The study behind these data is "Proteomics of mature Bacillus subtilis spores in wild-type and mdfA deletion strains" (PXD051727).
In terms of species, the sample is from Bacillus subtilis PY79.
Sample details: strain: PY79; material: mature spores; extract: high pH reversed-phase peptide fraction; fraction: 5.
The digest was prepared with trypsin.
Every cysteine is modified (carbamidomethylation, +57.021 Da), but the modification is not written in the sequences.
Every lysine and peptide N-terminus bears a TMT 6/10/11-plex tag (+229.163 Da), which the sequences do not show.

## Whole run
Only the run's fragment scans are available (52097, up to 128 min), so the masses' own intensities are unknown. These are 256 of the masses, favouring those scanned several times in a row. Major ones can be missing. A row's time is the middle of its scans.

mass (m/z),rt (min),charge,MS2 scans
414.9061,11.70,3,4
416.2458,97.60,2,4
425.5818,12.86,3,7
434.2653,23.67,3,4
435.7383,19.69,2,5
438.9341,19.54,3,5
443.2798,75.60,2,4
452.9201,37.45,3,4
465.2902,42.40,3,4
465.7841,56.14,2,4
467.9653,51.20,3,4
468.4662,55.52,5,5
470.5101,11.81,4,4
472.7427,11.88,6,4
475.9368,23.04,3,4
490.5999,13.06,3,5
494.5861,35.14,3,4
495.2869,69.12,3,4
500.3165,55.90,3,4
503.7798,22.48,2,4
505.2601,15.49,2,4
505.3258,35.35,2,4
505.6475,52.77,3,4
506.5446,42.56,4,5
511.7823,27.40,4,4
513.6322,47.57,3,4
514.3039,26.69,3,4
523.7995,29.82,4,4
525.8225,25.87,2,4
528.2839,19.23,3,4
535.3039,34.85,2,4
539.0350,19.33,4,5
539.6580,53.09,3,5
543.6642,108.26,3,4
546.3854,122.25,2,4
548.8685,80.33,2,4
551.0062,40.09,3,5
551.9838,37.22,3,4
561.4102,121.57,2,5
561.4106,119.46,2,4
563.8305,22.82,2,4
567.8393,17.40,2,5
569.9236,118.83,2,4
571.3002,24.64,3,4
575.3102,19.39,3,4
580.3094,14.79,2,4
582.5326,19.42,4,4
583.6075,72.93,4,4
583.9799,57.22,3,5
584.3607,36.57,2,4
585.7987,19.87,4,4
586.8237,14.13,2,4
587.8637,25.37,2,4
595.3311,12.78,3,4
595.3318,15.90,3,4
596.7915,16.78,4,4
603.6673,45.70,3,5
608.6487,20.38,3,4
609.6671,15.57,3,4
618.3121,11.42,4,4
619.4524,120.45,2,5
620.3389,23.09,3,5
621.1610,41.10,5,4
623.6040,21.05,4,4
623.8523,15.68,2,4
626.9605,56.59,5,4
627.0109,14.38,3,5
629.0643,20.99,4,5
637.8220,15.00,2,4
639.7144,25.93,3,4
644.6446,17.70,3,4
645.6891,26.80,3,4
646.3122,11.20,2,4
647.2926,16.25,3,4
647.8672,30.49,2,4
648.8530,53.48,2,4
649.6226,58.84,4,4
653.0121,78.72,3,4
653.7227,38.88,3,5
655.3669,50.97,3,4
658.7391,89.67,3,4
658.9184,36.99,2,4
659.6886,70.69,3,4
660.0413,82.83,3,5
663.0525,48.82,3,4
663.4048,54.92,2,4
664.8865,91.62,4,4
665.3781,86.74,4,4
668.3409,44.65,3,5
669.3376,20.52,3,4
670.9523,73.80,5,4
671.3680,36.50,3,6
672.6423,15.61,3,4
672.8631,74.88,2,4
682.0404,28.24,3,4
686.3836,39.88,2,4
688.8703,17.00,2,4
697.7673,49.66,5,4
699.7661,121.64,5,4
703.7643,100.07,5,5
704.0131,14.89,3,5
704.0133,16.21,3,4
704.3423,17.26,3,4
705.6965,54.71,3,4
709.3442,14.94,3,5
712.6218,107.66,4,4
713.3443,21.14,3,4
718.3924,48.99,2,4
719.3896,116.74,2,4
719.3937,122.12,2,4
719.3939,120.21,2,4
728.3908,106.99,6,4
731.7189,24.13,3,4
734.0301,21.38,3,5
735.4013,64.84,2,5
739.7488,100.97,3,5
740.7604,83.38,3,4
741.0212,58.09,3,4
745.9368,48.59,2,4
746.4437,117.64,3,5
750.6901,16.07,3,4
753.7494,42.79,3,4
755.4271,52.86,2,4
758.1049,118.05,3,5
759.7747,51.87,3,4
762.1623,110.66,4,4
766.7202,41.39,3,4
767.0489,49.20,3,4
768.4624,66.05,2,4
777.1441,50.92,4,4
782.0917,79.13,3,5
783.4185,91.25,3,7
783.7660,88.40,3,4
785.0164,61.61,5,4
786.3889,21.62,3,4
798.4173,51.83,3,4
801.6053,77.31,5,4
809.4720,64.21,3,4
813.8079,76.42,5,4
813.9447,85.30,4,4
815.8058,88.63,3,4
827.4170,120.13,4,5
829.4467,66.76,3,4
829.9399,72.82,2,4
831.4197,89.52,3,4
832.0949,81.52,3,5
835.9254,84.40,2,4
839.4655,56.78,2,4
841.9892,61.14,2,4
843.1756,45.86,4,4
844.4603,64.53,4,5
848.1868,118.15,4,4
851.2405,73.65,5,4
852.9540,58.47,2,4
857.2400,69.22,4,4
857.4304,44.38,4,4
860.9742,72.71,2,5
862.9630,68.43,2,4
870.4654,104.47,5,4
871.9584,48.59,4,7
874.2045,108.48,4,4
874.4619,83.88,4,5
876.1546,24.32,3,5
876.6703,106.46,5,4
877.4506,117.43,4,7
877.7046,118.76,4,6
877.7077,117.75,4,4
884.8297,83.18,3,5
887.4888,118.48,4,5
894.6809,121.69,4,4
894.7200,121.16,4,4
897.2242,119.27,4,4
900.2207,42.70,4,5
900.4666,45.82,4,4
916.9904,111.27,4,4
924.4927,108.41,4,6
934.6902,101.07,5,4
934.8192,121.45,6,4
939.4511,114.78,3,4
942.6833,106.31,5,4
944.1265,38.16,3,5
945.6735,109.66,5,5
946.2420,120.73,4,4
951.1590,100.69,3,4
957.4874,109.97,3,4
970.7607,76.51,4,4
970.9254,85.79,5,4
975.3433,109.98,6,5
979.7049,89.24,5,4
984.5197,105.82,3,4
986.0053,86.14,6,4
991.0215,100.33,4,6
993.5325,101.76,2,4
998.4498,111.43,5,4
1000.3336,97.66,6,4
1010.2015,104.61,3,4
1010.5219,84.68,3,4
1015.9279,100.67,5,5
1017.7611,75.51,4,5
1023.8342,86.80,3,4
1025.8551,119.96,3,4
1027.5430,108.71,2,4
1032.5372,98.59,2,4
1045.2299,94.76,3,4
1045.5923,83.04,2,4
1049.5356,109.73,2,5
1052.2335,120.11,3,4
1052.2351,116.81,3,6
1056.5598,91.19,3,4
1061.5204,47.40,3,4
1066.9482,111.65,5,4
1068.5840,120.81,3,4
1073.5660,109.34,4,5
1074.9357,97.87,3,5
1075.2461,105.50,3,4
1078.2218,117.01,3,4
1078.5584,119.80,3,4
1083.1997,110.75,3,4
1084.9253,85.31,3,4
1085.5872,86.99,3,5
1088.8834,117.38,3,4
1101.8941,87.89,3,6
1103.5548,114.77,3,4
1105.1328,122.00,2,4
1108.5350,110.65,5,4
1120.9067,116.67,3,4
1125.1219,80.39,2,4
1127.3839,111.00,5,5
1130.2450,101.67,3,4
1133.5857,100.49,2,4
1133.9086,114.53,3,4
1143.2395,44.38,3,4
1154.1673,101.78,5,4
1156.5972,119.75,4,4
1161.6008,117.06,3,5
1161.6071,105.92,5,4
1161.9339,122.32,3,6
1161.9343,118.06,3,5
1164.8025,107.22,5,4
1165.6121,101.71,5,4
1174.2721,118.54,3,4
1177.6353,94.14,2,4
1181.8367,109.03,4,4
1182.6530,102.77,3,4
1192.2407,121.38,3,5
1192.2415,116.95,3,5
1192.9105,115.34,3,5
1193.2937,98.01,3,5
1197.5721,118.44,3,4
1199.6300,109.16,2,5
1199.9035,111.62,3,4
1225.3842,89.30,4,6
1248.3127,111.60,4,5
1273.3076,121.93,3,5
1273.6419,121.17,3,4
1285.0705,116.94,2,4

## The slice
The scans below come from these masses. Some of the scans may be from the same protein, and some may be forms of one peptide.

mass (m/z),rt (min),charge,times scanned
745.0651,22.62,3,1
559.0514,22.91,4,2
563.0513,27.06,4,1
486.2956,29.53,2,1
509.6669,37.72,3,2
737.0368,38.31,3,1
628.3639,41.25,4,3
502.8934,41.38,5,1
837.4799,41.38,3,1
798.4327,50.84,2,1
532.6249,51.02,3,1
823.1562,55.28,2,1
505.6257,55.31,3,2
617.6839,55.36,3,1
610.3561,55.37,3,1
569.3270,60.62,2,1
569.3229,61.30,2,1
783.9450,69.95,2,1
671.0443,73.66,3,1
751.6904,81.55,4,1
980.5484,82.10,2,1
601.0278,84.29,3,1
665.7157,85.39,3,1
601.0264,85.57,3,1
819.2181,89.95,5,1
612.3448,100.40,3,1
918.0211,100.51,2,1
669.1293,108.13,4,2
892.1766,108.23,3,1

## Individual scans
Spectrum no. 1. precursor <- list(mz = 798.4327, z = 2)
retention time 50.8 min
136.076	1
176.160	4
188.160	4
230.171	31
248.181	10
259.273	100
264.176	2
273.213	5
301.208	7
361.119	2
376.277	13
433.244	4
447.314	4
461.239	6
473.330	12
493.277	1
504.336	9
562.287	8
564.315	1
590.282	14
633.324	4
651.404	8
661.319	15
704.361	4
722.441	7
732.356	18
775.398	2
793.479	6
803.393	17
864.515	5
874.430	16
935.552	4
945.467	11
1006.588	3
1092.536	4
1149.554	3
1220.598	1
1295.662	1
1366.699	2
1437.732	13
Labelled peaks:
| m/z | ion |
|---|---|
| 230.171 | intact tag |
| 273.213 | a1 |
| 301.208 | b1 |
| 361.119 | internal CEA |
| 376.277 | y1 |
| 433.244 | a2 |
| 447.314 | y2 |
| 461.239 | b2 |
| 504.336 | y3 |
| 562.287 | a3 |
| 590.282 | b3 |
| 633.324 | a4 |
| 651.404 | y4 |
| 661.319 | b4 |
| 704.361 | a5 |
| 722.441 | y5 |
| 732.356 | b5 |
| 775.398 | a6 |
| 793.479 | y6 |
| 803.393 | b6 |
| 864.515 | y7 |
| 874.430 | b7 |
| 935.552 | y8 |
| 945.467 | b8 |
| 1006.588 | y9 |
| 1092.536 | b9 |
| 1149.554 | b10 |
| 1220.598 | b11 |
| 1295.662 | y11 |
Interpretation: ACEAAAAAFGAK [0.99]

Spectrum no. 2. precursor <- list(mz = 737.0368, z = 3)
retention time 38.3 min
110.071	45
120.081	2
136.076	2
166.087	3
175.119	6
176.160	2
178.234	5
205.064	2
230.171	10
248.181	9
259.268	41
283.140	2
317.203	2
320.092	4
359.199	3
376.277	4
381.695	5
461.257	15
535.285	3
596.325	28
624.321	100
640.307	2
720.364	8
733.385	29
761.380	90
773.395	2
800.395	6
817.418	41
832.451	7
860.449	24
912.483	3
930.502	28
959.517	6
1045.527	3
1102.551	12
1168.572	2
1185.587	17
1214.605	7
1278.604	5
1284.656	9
Labelled peaks:
| m/z | ion |
|---|---|
| 110.071 | imm. H |
| 136.076 | imm. Y |
| 175.119 | y1 |
| 205.064 | internal M[Oxidation]G |
| 230.171 | intact tag |
| 283.140 | internal PGQ |
| 317.203 | b1 |
| 320.092 | internal M[Oxidation]GD |
| 461.257 | b3 |
| 535.285 | y5 |
| 596.325 | a4 |
| 624.321 | b4 |
| 720.364 | y7 |
| 733.385 | a5 |
| 761.380 | b5 |
| 800.395 | y8-NH3 |
| 817.418 | y8 |
| 832.451 | a6 |
| 860.449 | b6 |
| 930.502 | y9 |
| 959.517 | b7 |
| 1045.527 | y10 |
| 1102.551 | y11 |
| 1185.587 | y12-CH4SO |
| 1214.605 | b10-CH4SO |
| 1278.604 | b10 |
| 1284.656 | y13-CH4SO |
Interpretation: SSGYHVVM[Oxidation]GDLPGQGTTTR isolated at M+1 [0.99]

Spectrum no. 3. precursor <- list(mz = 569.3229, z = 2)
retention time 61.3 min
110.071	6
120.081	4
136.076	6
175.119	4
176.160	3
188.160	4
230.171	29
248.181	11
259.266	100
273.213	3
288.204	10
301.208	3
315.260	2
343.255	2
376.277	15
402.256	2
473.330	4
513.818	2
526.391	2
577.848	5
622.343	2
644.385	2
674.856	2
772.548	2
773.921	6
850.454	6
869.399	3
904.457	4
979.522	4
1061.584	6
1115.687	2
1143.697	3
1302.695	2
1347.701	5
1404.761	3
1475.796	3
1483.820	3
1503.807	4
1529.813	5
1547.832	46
Labelled peaks:
| m/z | ion |
|---|---|
| 120.081 | imm. F |
| 175.119 | y1 |
| 230.171 | intact tag |
| 273.213 | a1 |
| 288.204 | y2 |
| 301.208 | b1 |
| 622.343 | b4 |
| 850.454 | b6 |
Interpretation: ASFSLDLR [0.90]

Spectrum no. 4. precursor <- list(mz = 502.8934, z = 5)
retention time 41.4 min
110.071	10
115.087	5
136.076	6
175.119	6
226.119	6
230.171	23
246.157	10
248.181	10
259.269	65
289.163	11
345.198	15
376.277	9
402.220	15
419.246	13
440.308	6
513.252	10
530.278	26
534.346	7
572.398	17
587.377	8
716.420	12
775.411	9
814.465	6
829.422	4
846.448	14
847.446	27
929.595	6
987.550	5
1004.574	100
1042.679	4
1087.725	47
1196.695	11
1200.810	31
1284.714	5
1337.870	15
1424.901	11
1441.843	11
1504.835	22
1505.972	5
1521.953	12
Labelled peaks:
| m/z | ion |
|---|---|
| 110.071 | imm. H |
| 136.076 | imm. Y |
| 230.171 | intact tag |
| 345.198 | b1 |
| 376.277 | y1 |
| 402.220 | b2 |
| 513.252 | b3-NH3 |
| 530.278 | b3 |
| 572.398 | y3 |
| 1087.725 | y6 |
| 1200.810 | y7 |
| 1337.870 | y8 |
| 1424.901 | y9 |
| 1521.953 | y10 |
Interpretation: N[Deamidated]GQPQYAPSHLGTKPVK [0.99]

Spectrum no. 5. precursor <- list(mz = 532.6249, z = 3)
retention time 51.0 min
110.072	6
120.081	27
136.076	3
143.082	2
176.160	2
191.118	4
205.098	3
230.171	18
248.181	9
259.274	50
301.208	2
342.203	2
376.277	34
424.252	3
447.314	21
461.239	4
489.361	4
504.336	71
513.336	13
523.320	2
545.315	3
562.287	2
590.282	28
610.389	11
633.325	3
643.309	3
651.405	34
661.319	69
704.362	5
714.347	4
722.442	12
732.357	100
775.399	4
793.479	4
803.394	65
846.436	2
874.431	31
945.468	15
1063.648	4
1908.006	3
The same neutral mass as scan 1, at another charge and at about the same time. Recurring here: scan 1's b7, b8, y1, y2, y3, y4, y5 and y6.
Labelled peaks:
| m/z | ion |
|---|---|
| 120.081 | imm. F |
| 143.082 | internal AA |
| 205.098 | internal FG |
| 230.171 | intact tag |
| 301.208 | b1 |
| 376.277 | y1 |
| 424.252 | y7-NH3^2 |
| 447.314 | y2 |
| 461.239 | b2 |
| 504.336 | y3 |
| 562.287 | a3 |
| 590.282 | b3 |
| 633.325 | a4 |
| 643.309 | b4-H2O |
| 651.405 | y4 |
| 661.319 | b4 |
| 704.362 | a5 |
| 714.347 | b5-H2O |
| 722.442 | y5 |
| 732.357 | b5 |
| 775.399 | a6 |
| 793.479 | y6 |
| 803.394 | b6 |
| 846.436 | a7 |
| 874.431 | b7 |
| 945.468 | b8 |
Interpretation: ACEAAAAAFGAK [0.99]

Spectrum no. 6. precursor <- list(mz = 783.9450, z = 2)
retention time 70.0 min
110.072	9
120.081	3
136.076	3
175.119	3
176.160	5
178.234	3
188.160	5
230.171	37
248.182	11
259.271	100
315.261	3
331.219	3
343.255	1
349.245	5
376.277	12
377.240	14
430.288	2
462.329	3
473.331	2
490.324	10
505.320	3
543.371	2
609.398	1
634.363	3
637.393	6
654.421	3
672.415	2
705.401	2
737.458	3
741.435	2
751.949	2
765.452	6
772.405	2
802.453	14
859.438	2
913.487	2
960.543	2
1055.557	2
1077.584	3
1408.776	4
Labelled peaks:
| m/z | ion |
|---|---|
| 120.081 | imm. F |
| 230.171 | intact tag |
| 349.245 | a1 |
| 376.277 | y1 |
| 377.240 | b1 |
| 462.329 | a2 |
| 490.324 | b2 |
| 505.320 | y2 |
| 609.398 | a3 |
| 634.363 | y3 |
| 637.393 | b3 |
| 705.401 | y4 |
| 737.458 | a4 |
| 765.452 | b4 |
| 802.453 | y5 |
| 913.487 | y6-NH3 |
| 1077.584 | y7 |
Interpretation: FIFQPAEEK [0.90]

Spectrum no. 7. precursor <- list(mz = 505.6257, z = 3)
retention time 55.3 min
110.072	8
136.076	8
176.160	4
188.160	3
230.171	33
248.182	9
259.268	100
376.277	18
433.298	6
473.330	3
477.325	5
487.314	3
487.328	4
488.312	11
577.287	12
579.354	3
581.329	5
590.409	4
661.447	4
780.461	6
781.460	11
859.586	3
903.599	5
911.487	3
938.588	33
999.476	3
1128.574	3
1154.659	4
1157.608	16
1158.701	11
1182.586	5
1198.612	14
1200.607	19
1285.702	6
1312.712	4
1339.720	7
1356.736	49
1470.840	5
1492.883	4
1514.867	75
Labelled peaks: none made
Interpretation: not identified

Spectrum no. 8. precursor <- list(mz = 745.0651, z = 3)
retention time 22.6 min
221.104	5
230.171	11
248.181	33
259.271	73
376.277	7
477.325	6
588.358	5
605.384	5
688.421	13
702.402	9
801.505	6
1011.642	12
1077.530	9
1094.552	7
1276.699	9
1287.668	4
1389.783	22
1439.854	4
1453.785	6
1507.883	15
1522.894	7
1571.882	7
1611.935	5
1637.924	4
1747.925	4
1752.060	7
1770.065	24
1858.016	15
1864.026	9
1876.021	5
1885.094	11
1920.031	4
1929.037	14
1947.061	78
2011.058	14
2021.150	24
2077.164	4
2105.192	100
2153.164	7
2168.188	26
Labelled peaks:
| m/z | ion |
|---|---|
| 230.171 | intact tag |
| 376.277 | y1 |
| 477.325 | y2 |
| 588.358 | y3-NH3 |
| 605.384 | y3 |
| 688.421 | y4-CH4SO |
| 801.505 | y5-CH4SO |
| 1011.642 | y7-CH4SO |
| 1094.552 | b8-CH4SO |
| 1439.854 | y11-CH4SO |
Interpretation: M[Oxidation]HDTSGQRPIIM[Oxidation]QTK [0.60]

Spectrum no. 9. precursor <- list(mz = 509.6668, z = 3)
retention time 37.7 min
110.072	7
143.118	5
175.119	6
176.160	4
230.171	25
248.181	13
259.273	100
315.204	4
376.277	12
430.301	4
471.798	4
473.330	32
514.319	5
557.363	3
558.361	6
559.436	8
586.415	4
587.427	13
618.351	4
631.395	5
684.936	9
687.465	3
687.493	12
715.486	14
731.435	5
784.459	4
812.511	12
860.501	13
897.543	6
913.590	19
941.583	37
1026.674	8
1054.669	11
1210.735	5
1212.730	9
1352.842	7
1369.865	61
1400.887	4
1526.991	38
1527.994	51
Labelled peaks:
| m/z | ion |
|---|---|
| 230.171 | intact tag |
| 376.277 | y1 |
| 473.330 | y2 |
| 559.436 | a1 |
| 586.415 | y3 |
| 587.427 | b1 |
| 687.493 | a2 |
| 715.486 | b2 |
| 812.511 | y5 |
| 913.590 | a4 |
| 941.583 | b4 |
| 1026.674 | a5 |
| 1054.669 | b5 |
| 1526.991 | precursor |
| 1527.994 | precursor iso1 |
Interpretation: KQPELPK [0.99]

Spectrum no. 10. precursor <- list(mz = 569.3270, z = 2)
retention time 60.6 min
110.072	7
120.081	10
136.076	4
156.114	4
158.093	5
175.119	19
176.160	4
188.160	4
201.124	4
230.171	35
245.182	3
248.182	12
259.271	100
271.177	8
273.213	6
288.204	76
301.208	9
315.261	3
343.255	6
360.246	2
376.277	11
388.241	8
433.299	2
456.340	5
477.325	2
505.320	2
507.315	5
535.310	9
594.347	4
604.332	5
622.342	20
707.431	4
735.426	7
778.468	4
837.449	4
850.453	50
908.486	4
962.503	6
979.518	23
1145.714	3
The same precursor as scan 3. Recurring here: scan 3's b1, b4, b6, y1 and y2.
Labelled peaks:
| m/z | ion |
|---|---|
| 120.081 | imm. F |
| 158.093 | y1-NH3 |
| 175.119 | y1 |
| 201.124 | internal SL |
| 230.171 | intact tag |
| 271.177 | y2-NH3 |
| 273.213 | a1 |
| 288.204 | y2 |
| 301.208 | b1 |
| 360.246 | a2 |
| 388.241 | b2 |
| 507.315 | a3 |
| 535.310 | b3 |
| 594.347 | a4 |
| 604.332 | b4-H2O |
| 622.342 | b4 |
| 707.431 | a5 |
| 735.426 | b5 |
| 837.449 | y7 |
| 850.453 | b6 |
Interpretation: ASFSLDLR [0.99]

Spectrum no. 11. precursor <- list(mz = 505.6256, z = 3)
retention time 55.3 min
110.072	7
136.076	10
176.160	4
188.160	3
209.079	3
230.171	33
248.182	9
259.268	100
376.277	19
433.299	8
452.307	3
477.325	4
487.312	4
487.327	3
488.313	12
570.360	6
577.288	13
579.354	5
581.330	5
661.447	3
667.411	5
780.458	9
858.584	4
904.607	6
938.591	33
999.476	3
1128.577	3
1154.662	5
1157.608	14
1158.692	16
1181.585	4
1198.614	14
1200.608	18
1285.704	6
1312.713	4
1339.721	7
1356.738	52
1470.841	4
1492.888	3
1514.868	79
Labelled peaks: none made
Interpretation: unknown

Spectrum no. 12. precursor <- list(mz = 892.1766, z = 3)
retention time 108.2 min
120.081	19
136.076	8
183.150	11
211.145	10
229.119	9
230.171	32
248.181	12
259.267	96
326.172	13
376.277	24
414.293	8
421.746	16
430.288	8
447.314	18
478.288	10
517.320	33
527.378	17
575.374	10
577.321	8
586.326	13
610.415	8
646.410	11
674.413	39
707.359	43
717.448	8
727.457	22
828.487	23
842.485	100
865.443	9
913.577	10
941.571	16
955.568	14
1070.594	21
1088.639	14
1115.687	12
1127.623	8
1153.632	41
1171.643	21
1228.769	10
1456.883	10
Labelled peaks:
| m/z | ion |
|---|---|
| 120.081 | imm. F |
| 230.171 | intact tag |
| 376.277 | y1 |
| 414.293 | b2 |
| 430.288 | y2-NH3 |
| 447.314 | y2 |
| 527.378 | b3 |
| 575.374 | y3 |
| 610.415 | b4-CH4SO |
| 646.410 | y4 |
| 674.413 | b4 |
| 717.448 | y5 |
| 828.487 | b6 |
| 913.577 | a7 |
| 941.571 | b7 |
| 1088.639 | b8 |
Interpretation: IAIM[Oxidation]PGIFPIIADTEEAAQAK isolated at M+1 [0.99]

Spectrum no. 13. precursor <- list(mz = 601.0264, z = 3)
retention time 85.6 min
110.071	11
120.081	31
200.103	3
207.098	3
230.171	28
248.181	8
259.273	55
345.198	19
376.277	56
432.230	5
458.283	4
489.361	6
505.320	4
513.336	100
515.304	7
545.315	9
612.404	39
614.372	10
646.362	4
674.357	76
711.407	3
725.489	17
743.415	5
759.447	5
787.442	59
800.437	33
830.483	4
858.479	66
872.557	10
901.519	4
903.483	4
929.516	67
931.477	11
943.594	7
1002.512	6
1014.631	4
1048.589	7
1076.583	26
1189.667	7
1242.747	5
Labelled peaks:
| m/z | ion |
|---|---|
| 110.071 | imm. H |
| 120.081 | imm. F |
| 230.171 | intact tag |
| 345.198 | b1 |
| 376.277 | y1 |
| 432.230 | b2 |
| 513.336 | y2 |
| 545.315 | b3 |
| 612.404 | y3 |
| 646.362 | a4 |
| 674.357 | b4 |
| 725.489 | y4 |
| 759.447 | a5 |
| 787.442 | b5 |
| 830.483 | a6 |
| 858.479 | b6 |
| 872.557 | y5 |
| 901.519 | a7 |
| 929.516 | b7 |
| 943.594 | y6 |
| 1014.631 | y7 |
| 1048.589 | a8 |
| 1076.583 | b8 |
| 1189.667 | b9 |
Interpretation: N[Deamidated]SIEIAAFLVHK [0.99]

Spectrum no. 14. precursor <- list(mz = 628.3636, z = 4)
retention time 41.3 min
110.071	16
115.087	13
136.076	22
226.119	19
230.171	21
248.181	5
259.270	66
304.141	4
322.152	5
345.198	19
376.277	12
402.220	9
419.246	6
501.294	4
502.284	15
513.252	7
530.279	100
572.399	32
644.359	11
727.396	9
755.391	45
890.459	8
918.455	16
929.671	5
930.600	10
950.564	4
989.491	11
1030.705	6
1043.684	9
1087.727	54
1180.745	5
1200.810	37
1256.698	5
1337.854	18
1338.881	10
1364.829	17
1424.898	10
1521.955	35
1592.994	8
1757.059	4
Same neutral mass as scan 4, in a different charge state and at about the same time. The peaks in common include scan 4's b2, b3, y1, y3, y6, y7, y9 and y10.
Labelled peaks:
| m/z | ion |
|---|---|
| 110.071 | imm. H |
| 136.076 | imm. Y |
| 226.119 | internal QP |
| 230.171 | intact tag |
| 304.141 | internal PSH-H2O |
| 322.152 | internal PSH |
| 345.198 | b1 |
| 376.277 | y1 |
| 402.220 | b2 |
| 502.284 | a3 |
| 513.252 | b3-NH3 |
| 530.279 | b3 |
| 572.399 | y3 |
| 727.396 | a5 |
| 755.391 | b5 |
| 890.459 | a6 |
| 918.455 | b6 |
| 989.491 | b7 |
| 1030.705 | y5 |
| 1087.727 | y6 |
| 1200.810 | y7 |
| 1424.898 | y9 |
| 1521.955 | y10 |
| 1592.994 | y11 |
Interpretation: N[Deamidated]GQPQYAPSHLGTKPVK [0.99]

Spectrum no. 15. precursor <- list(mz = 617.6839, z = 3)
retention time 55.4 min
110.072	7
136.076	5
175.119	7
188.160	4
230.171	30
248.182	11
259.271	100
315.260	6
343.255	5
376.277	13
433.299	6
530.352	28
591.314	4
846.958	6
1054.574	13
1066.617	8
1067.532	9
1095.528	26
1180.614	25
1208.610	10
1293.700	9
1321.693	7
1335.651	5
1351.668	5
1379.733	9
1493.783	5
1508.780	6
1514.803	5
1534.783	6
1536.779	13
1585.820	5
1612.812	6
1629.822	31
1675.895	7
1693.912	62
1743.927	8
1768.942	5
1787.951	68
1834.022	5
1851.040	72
Labelled peaks:
| m/z | ion |
|---|---|
| 230.171 | intact tag |
| 315.260 | a1 |
| 343.255 | b1 |
| 376.277 | y1 |
| 433.299 | y2 |
| 530.352 | y3 |
| 1067.532 | a9 |
| 1095.528 | b9 |
| 1180.614 | a10 |
| 1208.610 | b10 |
| 1293.700 | a11 |
| 1321.693 | b11 |
| 1508.780 | y13 |
| 1851.040 | precursor |
Interpretation: LQAGGESSNIIPGK + a sodium ion in place of a proton (+21.982 Da) (site open) [0.40]

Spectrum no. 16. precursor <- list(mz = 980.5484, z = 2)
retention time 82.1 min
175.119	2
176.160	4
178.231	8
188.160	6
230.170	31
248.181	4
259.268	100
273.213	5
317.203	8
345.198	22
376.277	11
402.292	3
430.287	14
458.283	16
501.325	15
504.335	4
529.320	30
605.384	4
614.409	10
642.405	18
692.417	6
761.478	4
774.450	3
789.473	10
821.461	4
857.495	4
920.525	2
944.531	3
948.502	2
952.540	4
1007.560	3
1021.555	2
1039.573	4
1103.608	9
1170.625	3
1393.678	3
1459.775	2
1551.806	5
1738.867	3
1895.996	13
Labelled peaks:
| m/z | ion |
|---|---|
| 175.119 | y1 |
| 230.170 | intact tag |
| 317.203 | b1 |
| 402.292 | a2 |
| 430.287 | b2 |
| 501.325 | b3 |
| 614.409 | b4 |
| 774.450 | y7 |
| 857.495 | b6 |
| 944.531 | b7 |
| 1103.608 | y10 |
| 1459.775 | y13 |
Interpretation: SLALQDSLETLGIQSR [0.98]
Looks chimeric with: DLALFYSVESTQK (2+), giving y1 376.277, b2 458.283, y2 504.335, b3 529.320, y3 605.384, b4 642.405, y4 692.417, b5 789.473, y5 821.461, y6 920.525, b6 952.540, y7 1007.560, b7 1039.573, y8 1170.625

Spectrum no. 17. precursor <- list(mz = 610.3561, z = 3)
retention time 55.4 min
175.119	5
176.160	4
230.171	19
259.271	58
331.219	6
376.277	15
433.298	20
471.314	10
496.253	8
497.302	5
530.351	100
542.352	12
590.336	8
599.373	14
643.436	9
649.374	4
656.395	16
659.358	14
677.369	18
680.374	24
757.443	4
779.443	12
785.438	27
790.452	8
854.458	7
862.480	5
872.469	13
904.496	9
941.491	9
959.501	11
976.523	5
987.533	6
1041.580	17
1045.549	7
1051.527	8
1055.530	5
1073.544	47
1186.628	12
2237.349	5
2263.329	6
Labelled peaks:
| m/z | ion |
|---|---|
| 230.171 | intact tag |
| 376.277 | y1 |
| 433.298 | y2 |
| 471.314 | b2 |
| 530.351 | y3 |
| 542.352 | b3 |
| 599.373 | b4 |
| 643.436 | y4 |
| 656.395 | b5 |
| 757.443 | a6 |
| 785.438 | b6 |
| 854.458 | b7-H2O |
| 872.469 | b7 |
| 941.491 | b8-H2O |
| 959.501 | b8 |
| 1045.549 | a9 |
| 1055.530 | b9-H2O |
| 1073.544 | b9 |
| 1186.628 | b10 |
Interpretation: LQAGGESSNIIPGK [0.99]

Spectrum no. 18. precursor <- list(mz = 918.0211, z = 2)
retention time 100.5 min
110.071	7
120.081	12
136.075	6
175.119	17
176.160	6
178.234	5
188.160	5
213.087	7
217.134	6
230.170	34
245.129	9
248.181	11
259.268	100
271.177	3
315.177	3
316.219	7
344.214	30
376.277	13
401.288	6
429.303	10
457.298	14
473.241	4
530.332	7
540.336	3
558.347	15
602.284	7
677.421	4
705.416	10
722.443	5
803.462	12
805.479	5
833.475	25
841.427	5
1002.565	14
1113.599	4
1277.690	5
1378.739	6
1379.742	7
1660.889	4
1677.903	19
Labelled peaks:
| m/z | ion |
|---|---|
| 120.081 | imm. F |
| 175.119 | y1 |
| 217.134 | internal PF-CO |
| 230.170 | intact tag |
| 245.129 | internal PF |
| 271.177 | y2-NH3 |
| 316.219 | a1 |
| 344.214 | b1 |
| 401.288 | y3 |
| 429.303 | a2 |
| 457.298 | b2 |
| 473.241 | internal PFVE |
| 530.332 | y4 |
| 540.336 | b3-H2O |
| 558.347 | b3 |
| 602.284 | internal PFVEE |
| 677.421 | a4 |
| 705.416 | b4 |
| 805.479 | a5 |
| 833.475 | b5 |
| 1002.565 | y8 |
| 1113.599 | y9-NH3 |
| 1277.690 | y10 |
| 1378.739 | y11 |
| 1379.742 | y11 iso1 |
Interpretation: NITFQPFVEEIIR [0.99]

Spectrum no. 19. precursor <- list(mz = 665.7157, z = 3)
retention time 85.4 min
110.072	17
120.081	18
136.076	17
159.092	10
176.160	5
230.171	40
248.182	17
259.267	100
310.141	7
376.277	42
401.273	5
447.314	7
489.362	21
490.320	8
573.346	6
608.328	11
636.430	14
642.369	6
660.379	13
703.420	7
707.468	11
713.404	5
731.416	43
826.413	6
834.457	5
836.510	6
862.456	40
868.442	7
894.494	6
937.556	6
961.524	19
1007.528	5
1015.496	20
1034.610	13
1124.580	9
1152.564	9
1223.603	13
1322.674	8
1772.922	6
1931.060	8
Labelled peaks:
| m/z | ion |
|---|---|
| 120.081 | imm. F |
| 230.171 | intact tag |
| 376.277 | y1 |
| 489.362 | y2 |
| 573.346 | b3 |
| 636.430 | y3 |
| 642.369 | b4-H2O |
| 660.379 | b4 |
| 703.420 | a5 |
| 707.468 | y4 |
| 713.404 | b5-H2O |
| 731.416 | b5 |
| 834.457 | a6 |
| 836.510 | y5 |
| 862.456 | b6 |
| 937.556 | y6 |
| 961.524 | b7 |
| 1034.610 | y7 |
Interpretation: TIESAMVPTEAFLK [0.99]

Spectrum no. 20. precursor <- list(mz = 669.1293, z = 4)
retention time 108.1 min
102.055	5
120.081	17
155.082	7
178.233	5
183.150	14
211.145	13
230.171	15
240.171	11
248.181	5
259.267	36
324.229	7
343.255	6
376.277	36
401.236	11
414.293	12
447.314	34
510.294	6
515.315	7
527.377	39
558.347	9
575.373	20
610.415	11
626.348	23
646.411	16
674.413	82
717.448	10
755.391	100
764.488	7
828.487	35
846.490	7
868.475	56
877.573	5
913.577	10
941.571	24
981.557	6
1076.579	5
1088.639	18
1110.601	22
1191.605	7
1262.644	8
Labelled peaks:
| m/z | ion |
|---|---|
| 102.055 | imm. E |
| 120.081 | imm. F |
| 155.082 | internal PG |
| 183.150 | internal PI-CO |
| 211.145 | internal PI |
| 230.171 | intact tag |
| 324.229 | internal PII |
| 343.255 | b1 |
| 376.277 | y1 |
| 414.293 | b2 |
| 447.314 | y2 |
| 510.294 | internal PIIAD |
| 527.377 | b3 |
| 558.347 | y3-NH3 |
| 575.373 | y3 |
| 610.415 | b4-CH4SO |
| 646.411 | y4 |
| 674.413 | b4 |
| 717.448 | y5 |
| 764.488 | b6-CH4SO |
| 828.487 | b6 |
| 846.490 | y6 |
| 877.573 | b7-CH4SO |
| 913.577 | a7 |
| 941.571 | b7 |
| 1076.579 | y8 |
| 1088.639 | b8 |
| 1191.605 | y9 |
| 1262.644 | y10 |
Interpretation: IAIM[Oxidation]PGIFPIIADTEEAAQAK [0.99]

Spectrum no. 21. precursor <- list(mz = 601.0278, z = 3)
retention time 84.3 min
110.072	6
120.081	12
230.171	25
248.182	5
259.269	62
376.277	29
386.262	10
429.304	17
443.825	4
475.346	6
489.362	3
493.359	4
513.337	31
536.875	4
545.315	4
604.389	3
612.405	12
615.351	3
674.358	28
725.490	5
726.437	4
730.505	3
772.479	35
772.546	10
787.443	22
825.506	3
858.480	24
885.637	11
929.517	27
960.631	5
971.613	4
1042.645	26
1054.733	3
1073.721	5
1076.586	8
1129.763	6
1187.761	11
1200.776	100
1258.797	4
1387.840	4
The same precursor as scan 13. Recurring here: that scan's b5, b6, b7, b8, y1, y2, y3 and y4.
Labelled peaks:
| m/z | ion |
|---|---|
| 110.072 | imm. H |
| 120.081 | imm. F |
| 230.171 | intact tag |
| 376.277 | y1 |
| 513.337 | y2 |
| 545.315 | b3 |
| 612.405 | y3 |
| 674.358 | b4 |
| 725.490 | y4 |
| 787.443 | b5 |
| 858.480 | b6 |
| 929.517 | b7 |
| 1076.586 | b8 |
Interpretation: N[Deamidated]SIEIAAFLVHK [0.95]

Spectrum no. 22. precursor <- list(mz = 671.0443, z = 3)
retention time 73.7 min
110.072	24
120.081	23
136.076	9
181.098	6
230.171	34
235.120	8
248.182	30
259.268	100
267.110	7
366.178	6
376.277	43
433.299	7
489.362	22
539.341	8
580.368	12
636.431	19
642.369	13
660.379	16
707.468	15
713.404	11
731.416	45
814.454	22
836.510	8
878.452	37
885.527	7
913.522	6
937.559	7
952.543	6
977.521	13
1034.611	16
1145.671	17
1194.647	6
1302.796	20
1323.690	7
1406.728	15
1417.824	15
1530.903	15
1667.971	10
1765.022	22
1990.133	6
Against scan 19, this peptide measures about 15.99 Da heavier. Recurring here: scan 19's b5, y1, y2, y3, y4, y5, y6 and y7. Shifted by that mass: scan 19's b6 to 878.452, b7 to 977.521.
Labelled peaks:
| m/z | ion |
|---|---|
| 120.081 | imm. F |
| 230.171 | intact tag |
| 376.277 | y1 |
| 489.362 | y2 |
| 636.431 | y3 |
| 642.369 | b4-H2O |
| 660.379 | b4 |
| 707.468 | y4 |
| 713.404 | b5-H2O |
| 731.416 | b5 |
| 814.454 | b6-CH4SO |
| 836.510 | y5 |
| 878.452 | b6 |
| 913.522 | b7-CH4SO |
| 937.559 | y6 |
| 977.521 | b7 |
| 1034.611 | y7 |
Interpretation: TIESAM[Oxidation]VPTEAFLK [0.99]

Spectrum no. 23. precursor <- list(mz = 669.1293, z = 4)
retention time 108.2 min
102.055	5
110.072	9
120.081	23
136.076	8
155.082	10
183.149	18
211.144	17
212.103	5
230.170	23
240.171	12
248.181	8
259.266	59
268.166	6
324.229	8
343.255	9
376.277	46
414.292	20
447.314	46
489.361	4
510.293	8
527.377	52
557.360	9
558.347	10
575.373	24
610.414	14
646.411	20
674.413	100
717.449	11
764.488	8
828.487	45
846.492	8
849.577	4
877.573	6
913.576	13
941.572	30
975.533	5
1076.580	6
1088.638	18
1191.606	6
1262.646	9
Same precursor as scan 20 and at about the same time. Shared peaks include scan 20's y2, y3, y4, y5, y6, y8, y9 and y10.
Labelled peaks:
| m/z | ion |
|---|---|
| 102.055 | imm. E |
| 120.081 | imm. F |
| 155.082 | internal PG |
| 183.149 | internal PI-CO |
| 211.144 | internal PI |
| 230.170 | intact tag |
| 268.166 | internal PGI |
| 324.229 | internal PII |
| 343.255 | b1 |
| 376.277 | y1 |
| 414.292 | b2 |
| 447.314 | y2 |
| 510.293 | internal PIIAD |
| 527.377 | b3 |
| 557.360 | y3-H2O |
| 558.347 | y3-NH3 |
| 575.373 | y3 |
| 610.414 | b4-CH4SO |
| 646.411 | y4 |
| 674.413 | b4 |
| 717.449 | y5 |
| 764.488 | b6-CH4SO |
| 828.487 | b6 |
| 846.492 | y6 |
| 877.573 | b7-CH4SO |
| 913.576 | a7 |
| 941.572 | b7 |
| 975.533 | y7 |
| 1076.580 | y8 |
| 1088.638 | b8 |
| 1191.606 | y9 |
| 1262.646 | y10 |
Interpretation: IAIM[Oxidation]PGIFPIIADTEEAAQAK [0.99]

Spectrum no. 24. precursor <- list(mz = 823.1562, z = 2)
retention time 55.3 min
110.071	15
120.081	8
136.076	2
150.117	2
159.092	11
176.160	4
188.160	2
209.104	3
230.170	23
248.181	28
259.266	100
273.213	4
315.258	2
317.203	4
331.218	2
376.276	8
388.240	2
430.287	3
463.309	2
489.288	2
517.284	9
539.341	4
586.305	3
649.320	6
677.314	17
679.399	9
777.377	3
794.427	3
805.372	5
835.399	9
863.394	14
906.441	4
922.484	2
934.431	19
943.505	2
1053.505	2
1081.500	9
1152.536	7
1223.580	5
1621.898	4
Labelled peaks: none made
Interpretation: none found

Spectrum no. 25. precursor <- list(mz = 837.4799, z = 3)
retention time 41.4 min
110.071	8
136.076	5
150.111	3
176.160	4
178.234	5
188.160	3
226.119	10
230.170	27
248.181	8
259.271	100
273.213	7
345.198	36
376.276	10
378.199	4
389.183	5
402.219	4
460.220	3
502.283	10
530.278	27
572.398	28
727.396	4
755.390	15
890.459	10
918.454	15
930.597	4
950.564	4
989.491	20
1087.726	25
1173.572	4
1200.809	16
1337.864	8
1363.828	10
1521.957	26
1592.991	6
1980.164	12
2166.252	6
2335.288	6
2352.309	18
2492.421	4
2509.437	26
The same neutral mass as scan 14, in a different charge state and at about the same time. The peaks in common include that scan's b6, b7, y1, y3, y6, y7, y10 and y11.
Labelled peaks:
| m/z | ion |
|---|---|
| 110.071 | imm. H |
| 136.076 | imm. Y |
| 226.119 | internal QP |
| 230.170 | intact tag |
| 345.198 | b1 |
| 376.276 | y1 |
| 389.183 | internal PQY |
| 402.219 | b2 |
| 460.220 | internal PQYA |
| 502.283 | a3 |
| 530.278 | b3 |
| 572.398 | y3 |
| 727.396 | a5 |
| 755.390 | b5 |
| 890.459 | a6 |
| 918.454 | b6 |
| 989.491 | b7 |
| 1087.726 | y6 |
| 1173.572 | b9 |
| 1200.809 | y7 |
| 1337.864 | y8 |
| 1521.957 | y10 |
| 1592.991 | y11 |
| 2166.252 | y16 |
Interpretation: N[Deamidated]GQPQYAPSHLGTKPVK [0.99]

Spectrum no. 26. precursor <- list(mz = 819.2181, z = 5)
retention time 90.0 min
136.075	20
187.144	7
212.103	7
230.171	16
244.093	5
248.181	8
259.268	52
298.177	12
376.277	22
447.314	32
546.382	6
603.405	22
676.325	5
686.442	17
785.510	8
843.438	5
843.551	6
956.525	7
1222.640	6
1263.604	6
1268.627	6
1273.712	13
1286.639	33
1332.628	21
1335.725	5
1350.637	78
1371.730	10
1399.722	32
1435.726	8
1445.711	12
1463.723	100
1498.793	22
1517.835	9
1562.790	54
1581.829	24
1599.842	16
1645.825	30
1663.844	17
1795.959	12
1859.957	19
Labelled peaks: none made
Interpretation: not identified

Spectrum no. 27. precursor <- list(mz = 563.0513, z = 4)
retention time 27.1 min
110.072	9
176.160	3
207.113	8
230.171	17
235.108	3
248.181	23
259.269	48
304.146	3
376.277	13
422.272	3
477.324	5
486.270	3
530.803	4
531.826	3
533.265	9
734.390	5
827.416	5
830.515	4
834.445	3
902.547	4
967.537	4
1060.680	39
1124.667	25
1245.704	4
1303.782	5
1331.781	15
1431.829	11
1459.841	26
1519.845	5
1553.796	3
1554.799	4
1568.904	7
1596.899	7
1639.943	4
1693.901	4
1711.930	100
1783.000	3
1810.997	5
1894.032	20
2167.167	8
Labelled peaks:
| m/z | ion |
|---|---|
| 110.072 | imm. H |
| 230.171 | intact tag |
| 376.277 | y1 |
| 477.324 | y2 |
| 486.270 | a2 |
| 1519.845 | y11 |
Interpretation: M[Oxidation]HDTSGQRPIIM[Dioxidation]QTK [0.35]

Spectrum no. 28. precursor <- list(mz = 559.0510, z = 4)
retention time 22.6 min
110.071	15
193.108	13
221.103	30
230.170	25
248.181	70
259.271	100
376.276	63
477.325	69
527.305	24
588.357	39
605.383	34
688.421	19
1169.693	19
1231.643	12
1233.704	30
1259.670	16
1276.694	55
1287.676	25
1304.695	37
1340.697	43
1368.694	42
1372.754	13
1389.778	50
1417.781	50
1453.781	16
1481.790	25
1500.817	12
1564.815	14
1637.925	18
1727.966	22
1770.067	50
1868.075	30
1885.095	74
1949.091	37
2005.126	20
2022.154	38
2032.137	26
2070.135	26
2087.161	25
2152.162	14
Labelled peaks:
| m/z | ion |
|---|---|
| 110.071 | imm. H |
| 230.170 | intact tag |
| 376.276 | y1 |
| 477.325 | y2 |
| 588.357 | y3-NH3 |
| 605.383 | y3 |
| 688.421 | y4-CH4SO |
| 1304.695 | b10-CH4SO |
| 1340.697 | a10 |
| 1368.694 | b10 |
| 1417.781 | b11-CH4SO |
| 1453.781 | a11 |
| 1481.790 | b11 |
| 1564.815 | b12-CH4SO |
Interpretation: M[Oxidation]HDTSGQRPIIM[Oxidation]QTK [0.90]

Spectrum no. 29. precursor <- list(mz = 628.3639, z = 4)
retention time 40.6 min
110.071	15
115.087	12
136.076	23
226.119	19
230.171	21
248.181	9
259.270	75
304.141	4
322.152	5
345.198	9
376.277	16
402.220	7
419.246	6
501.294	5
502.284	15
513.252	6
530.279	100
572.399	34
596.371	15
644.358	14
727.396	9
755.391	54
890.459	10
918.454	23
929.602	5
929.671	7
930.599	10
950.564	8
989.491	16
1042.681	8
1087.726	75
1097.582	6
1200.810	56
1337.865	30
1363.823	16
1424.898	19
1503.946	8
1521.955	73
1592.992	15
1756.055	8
Same precursor as scan 14. Shared peaks include that scan's b7, y1, y3, y6, y7, y9, y10 and y11.
Labelled peaks:
| m/z | ion |
|---|---|
| 110.071 | imm. H |
| 136.076 | imm. Y |
| 226.119 | internal QP |
| 230.171 | intact tag |
| 304.141 | internal PSH-H2O |
| 322.152 | internal PSH |
| 345.198 | b1 |
| 376.277 | y1 |
| 402.220 | b2 |
| 502.284 | a3 |
| 513.252 | b3-NH3 |
| 530.279 | b3 |
| 572.399 | y3 |
| 727.396 | a5 |
| 755.391 | b5 |
| 890.459 | a6 |
| 918.454 | b6 |
| 989.491 | b7 |
| 1087.726 | y6 |
| 1200.810 | y7 |
| 1337.865 | y8 |
| 1424.898 | y9 |
| 1503.946 | y10-H2O |
| 1521.955 | y10 |
| 1592.992 | y11 |
| 1756.055 | y12 |
Interpretation: N[Deamidated]GQPQYAPSHLGTKPVK [0.99]

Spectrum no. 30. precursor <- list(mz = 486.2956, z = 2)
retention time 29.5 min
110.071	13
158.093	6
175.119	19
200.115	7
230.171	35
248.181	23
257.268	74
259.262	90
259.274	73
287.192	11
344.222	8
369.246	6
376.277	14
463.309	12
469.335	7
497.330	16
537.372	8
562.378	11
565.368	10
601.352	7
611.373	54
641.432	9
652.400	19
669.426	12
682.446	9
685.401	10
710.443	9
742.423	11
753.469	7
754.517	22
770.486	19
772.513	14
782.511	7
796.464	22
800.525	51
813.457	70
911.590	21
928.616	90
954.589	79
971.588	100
Labelled peaks:
| m/z | ion |
|---|---|
| 158.093 | y1-NH3 |
| 175.119 | y1 |
| 230.171 | intact tag |
| 287.192 | b1 |
| 469.335 | a3 |
| 497.330 | b3 |
| 611.373 | b4 |
| 682.446 | a5 |
| 685.401 | y6 |
| 710.443 | b5 |
| 971.588 | precursor |
Interpretation: GPLNVSR [0.90]

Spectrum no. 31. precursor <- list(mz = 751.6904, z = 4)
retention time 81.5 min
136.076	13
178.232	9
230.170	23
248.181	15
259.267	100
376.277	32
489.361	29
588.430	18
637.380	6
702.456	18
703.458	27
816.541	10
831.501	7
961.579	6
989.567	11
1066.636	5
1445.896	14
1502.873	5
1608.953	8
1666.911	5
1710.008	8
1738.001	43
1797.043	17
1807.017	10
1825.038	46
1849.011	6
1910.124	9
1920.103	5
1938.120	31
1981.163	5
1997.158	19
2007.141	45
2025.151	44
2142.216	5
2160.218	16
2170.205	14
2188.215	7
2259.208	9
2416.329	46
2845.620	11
Labelled peaks:
| m/z | ion |
|---|---|
| 136.076 | imm. Y |
| 230.170 | intact tag |
| 376.277 | y1 |
| 489.361 | y2 |
| 588.430 | y3 |
| 702.456 | b2 |
| 703.458 | y4 |
| 816.541 | y5 |
| 831.501 | b3 |
| 961.579 | a5 |
| 989.567 | b5 |
| 1066.636 | y7 |
| 1445.896 | b7 |
| 1608.953 | b8 |
| 1710.008 | a9 |
| 1738.001 | b9 |
| 1797.043 | a10 |
| 1807.017 | b10-H2O |
| 1825.038 | b10 |
| 1910.124 | a11 |
| 1920.103 | b11-H2O |
| 1938.120 | b11 |
| 1997.158 | a12 |
| 2007.141 | b12-H2O |
| 2025.151 | b12 |
| 2160.218 | a13 |
| 2170.205 | b13-H2O |
| 2188.215 | b13 |
| 2416.329 | b15 |
Interpretation: KDESAVKYESLSYLDVLK [0.99]

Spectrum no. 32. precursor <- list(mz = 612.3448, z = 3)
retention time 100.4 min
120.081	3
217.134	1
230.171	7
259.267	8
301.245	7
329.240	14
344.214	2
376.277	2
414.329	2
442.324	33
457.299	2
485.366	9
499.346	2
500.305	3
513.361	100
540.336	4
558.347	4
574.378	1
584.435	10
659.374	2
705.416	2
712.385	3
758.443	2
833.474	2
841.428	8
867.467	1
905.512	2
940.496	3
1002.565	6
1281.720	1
The same neutral mass as scan 18, at another charge and at about the same time. Shared peaks include scan 18's b1, b2, b3, b4, b5 and y8.
Labelled peaks:
| m/z | ion |
|---|---|
| 120.081 | imm. F |
| 230.171 | intact tag |
| 344.214 | b1 |
| 457.299 | b2 |
| 540.336 | b3-H2O |
| 558.347 | b3 |
| 659.374 | y5 |
| 705.416 | b4 |
| 758.443 | y6 |
| 833.474 | b5 |
| 905.512 | y7 |
| 1002.565 | y8 |
Interpretation: NITFQPFVEEIIR [0.90]

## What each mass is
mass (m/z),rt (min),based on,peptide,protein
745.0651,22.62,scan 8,M[Oxidation]HDTSGQRPIIM[Oxidation]QTK (uncertain),"sspN, if the peptide is right"
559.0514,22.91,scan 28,M[Oxidation]HDTSGQRPIIM[Oxidation]QTK,sspN
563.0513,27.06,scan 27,M[Oxidation]HDTSGQRPIIM[Dioxidation]QTK (only a guess),"sspN, if the peptide is right"
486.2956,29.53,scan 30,GPLNVSR,scmK
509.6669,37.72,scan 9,KQPELPK,amhX
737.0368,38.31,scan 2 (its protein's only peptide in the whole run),SSGYHVVM[Oxidation]GDLPGQGTTTR isolated at M+1,ytpA (rests on one peptide)
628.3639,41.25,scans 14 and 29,N[Deamidated]GQPQYAPSHLGTKPVK,sspN
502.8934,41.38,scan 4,N[Deamidated]GQPQYAPSHLGTKPVK,sspN
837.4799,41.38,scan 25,N[Deamidated]GQPQYAPSHLGTKPVK,sspN
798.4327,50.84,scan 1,ACEAAAAAFGAK,amhX
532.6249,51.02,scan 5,ACEAAAAAFGAK,amhX
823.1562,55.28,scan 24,not assigned,-
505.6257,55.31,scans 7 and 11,not assigned,-
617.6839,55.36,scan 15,LQAGGESSNIIPGK with a sodium ion in place of a proton (+21.982 Da); the site is not settled (only a guess),"amhX, if the peptide is right"
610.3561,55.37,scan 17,LQAGGESSNIIPGK,amhX
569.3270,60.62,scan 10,ASFSLDLR,amhX
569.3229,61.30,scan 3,ASFSLDLR,amhX
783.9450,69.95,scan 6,FIFQPAEEK,amhX
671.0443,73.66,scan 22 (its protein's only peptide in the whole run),TIESAM[Oxidation]VPTEAFLK,ytpA (rests on one peptide)
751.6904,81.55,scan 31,KDESAVKYESLSYLDVLK,pyrH
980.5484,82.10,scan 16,SLALQDSLETLGIQSR,pyrH
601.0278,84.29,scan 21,N[Deamidated]SIEIAAFLVHK,amhX
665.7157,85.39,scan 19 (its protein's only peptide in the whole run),TIESAMVPTEAFLK,ytpA (rests on one peptide)
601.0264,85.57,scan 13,N[Deamidated]SIEIAAFLVHK,amhX
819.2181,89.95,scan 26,not assigned,-
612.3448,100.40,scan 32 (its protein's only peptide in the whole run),NITFQPFVEEIIR,rnhA (rests on one peptide)
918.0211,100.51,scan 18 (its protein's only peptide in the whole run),NITFQPFVEEIIR,rnhA (rests on one peptide)
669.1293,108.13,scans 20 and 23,IAIM[Oxidation]PGIFPIIADTEEAAQAK,scmK
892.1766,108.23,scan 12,IAIM[Oxidation]PGIFPIIADTEEAAQAK isolated at M+1,scmK

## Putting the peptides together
- Scans 1, 3, 5, 6, 9, 10, 13, 17 and 21: 6 peptides of Amidohydrolase AmhX (amhX, P54983). These scans cover residues 108-114, 119-127, 193-204, 223-244 and 261-272 of its 383 residues. Scan 15 may belong here too.
- Scans 2, 19 and 22: 2 peptides of Phospholipase YtpA (ytpA, O34705). These scans cover residues 35-53 and 182-195 of its 259 residues.
- Scans 4, 14, 25, 28 and 29: 2 peptides of Small, acid-soluble spore protein N (sspN, Q7WY69). These scans cover residues 7-23 and 32-46 of its 48 residues. Scans 8 and 27 may belong here too.
- Scans 12, 20, 23 and 30: 2 peptides of N-acetyl-S-(2-succino)cysteine monooxygenase (scmK, P54950). These scans cover residues 201-207 and 266-286 of its 441 residues.
- Scans 16 and 31: 2 peptides of Uridylate kinase (pyrH, O31749). These scans cover residues 85-100 and 175-192 of its 240 residues.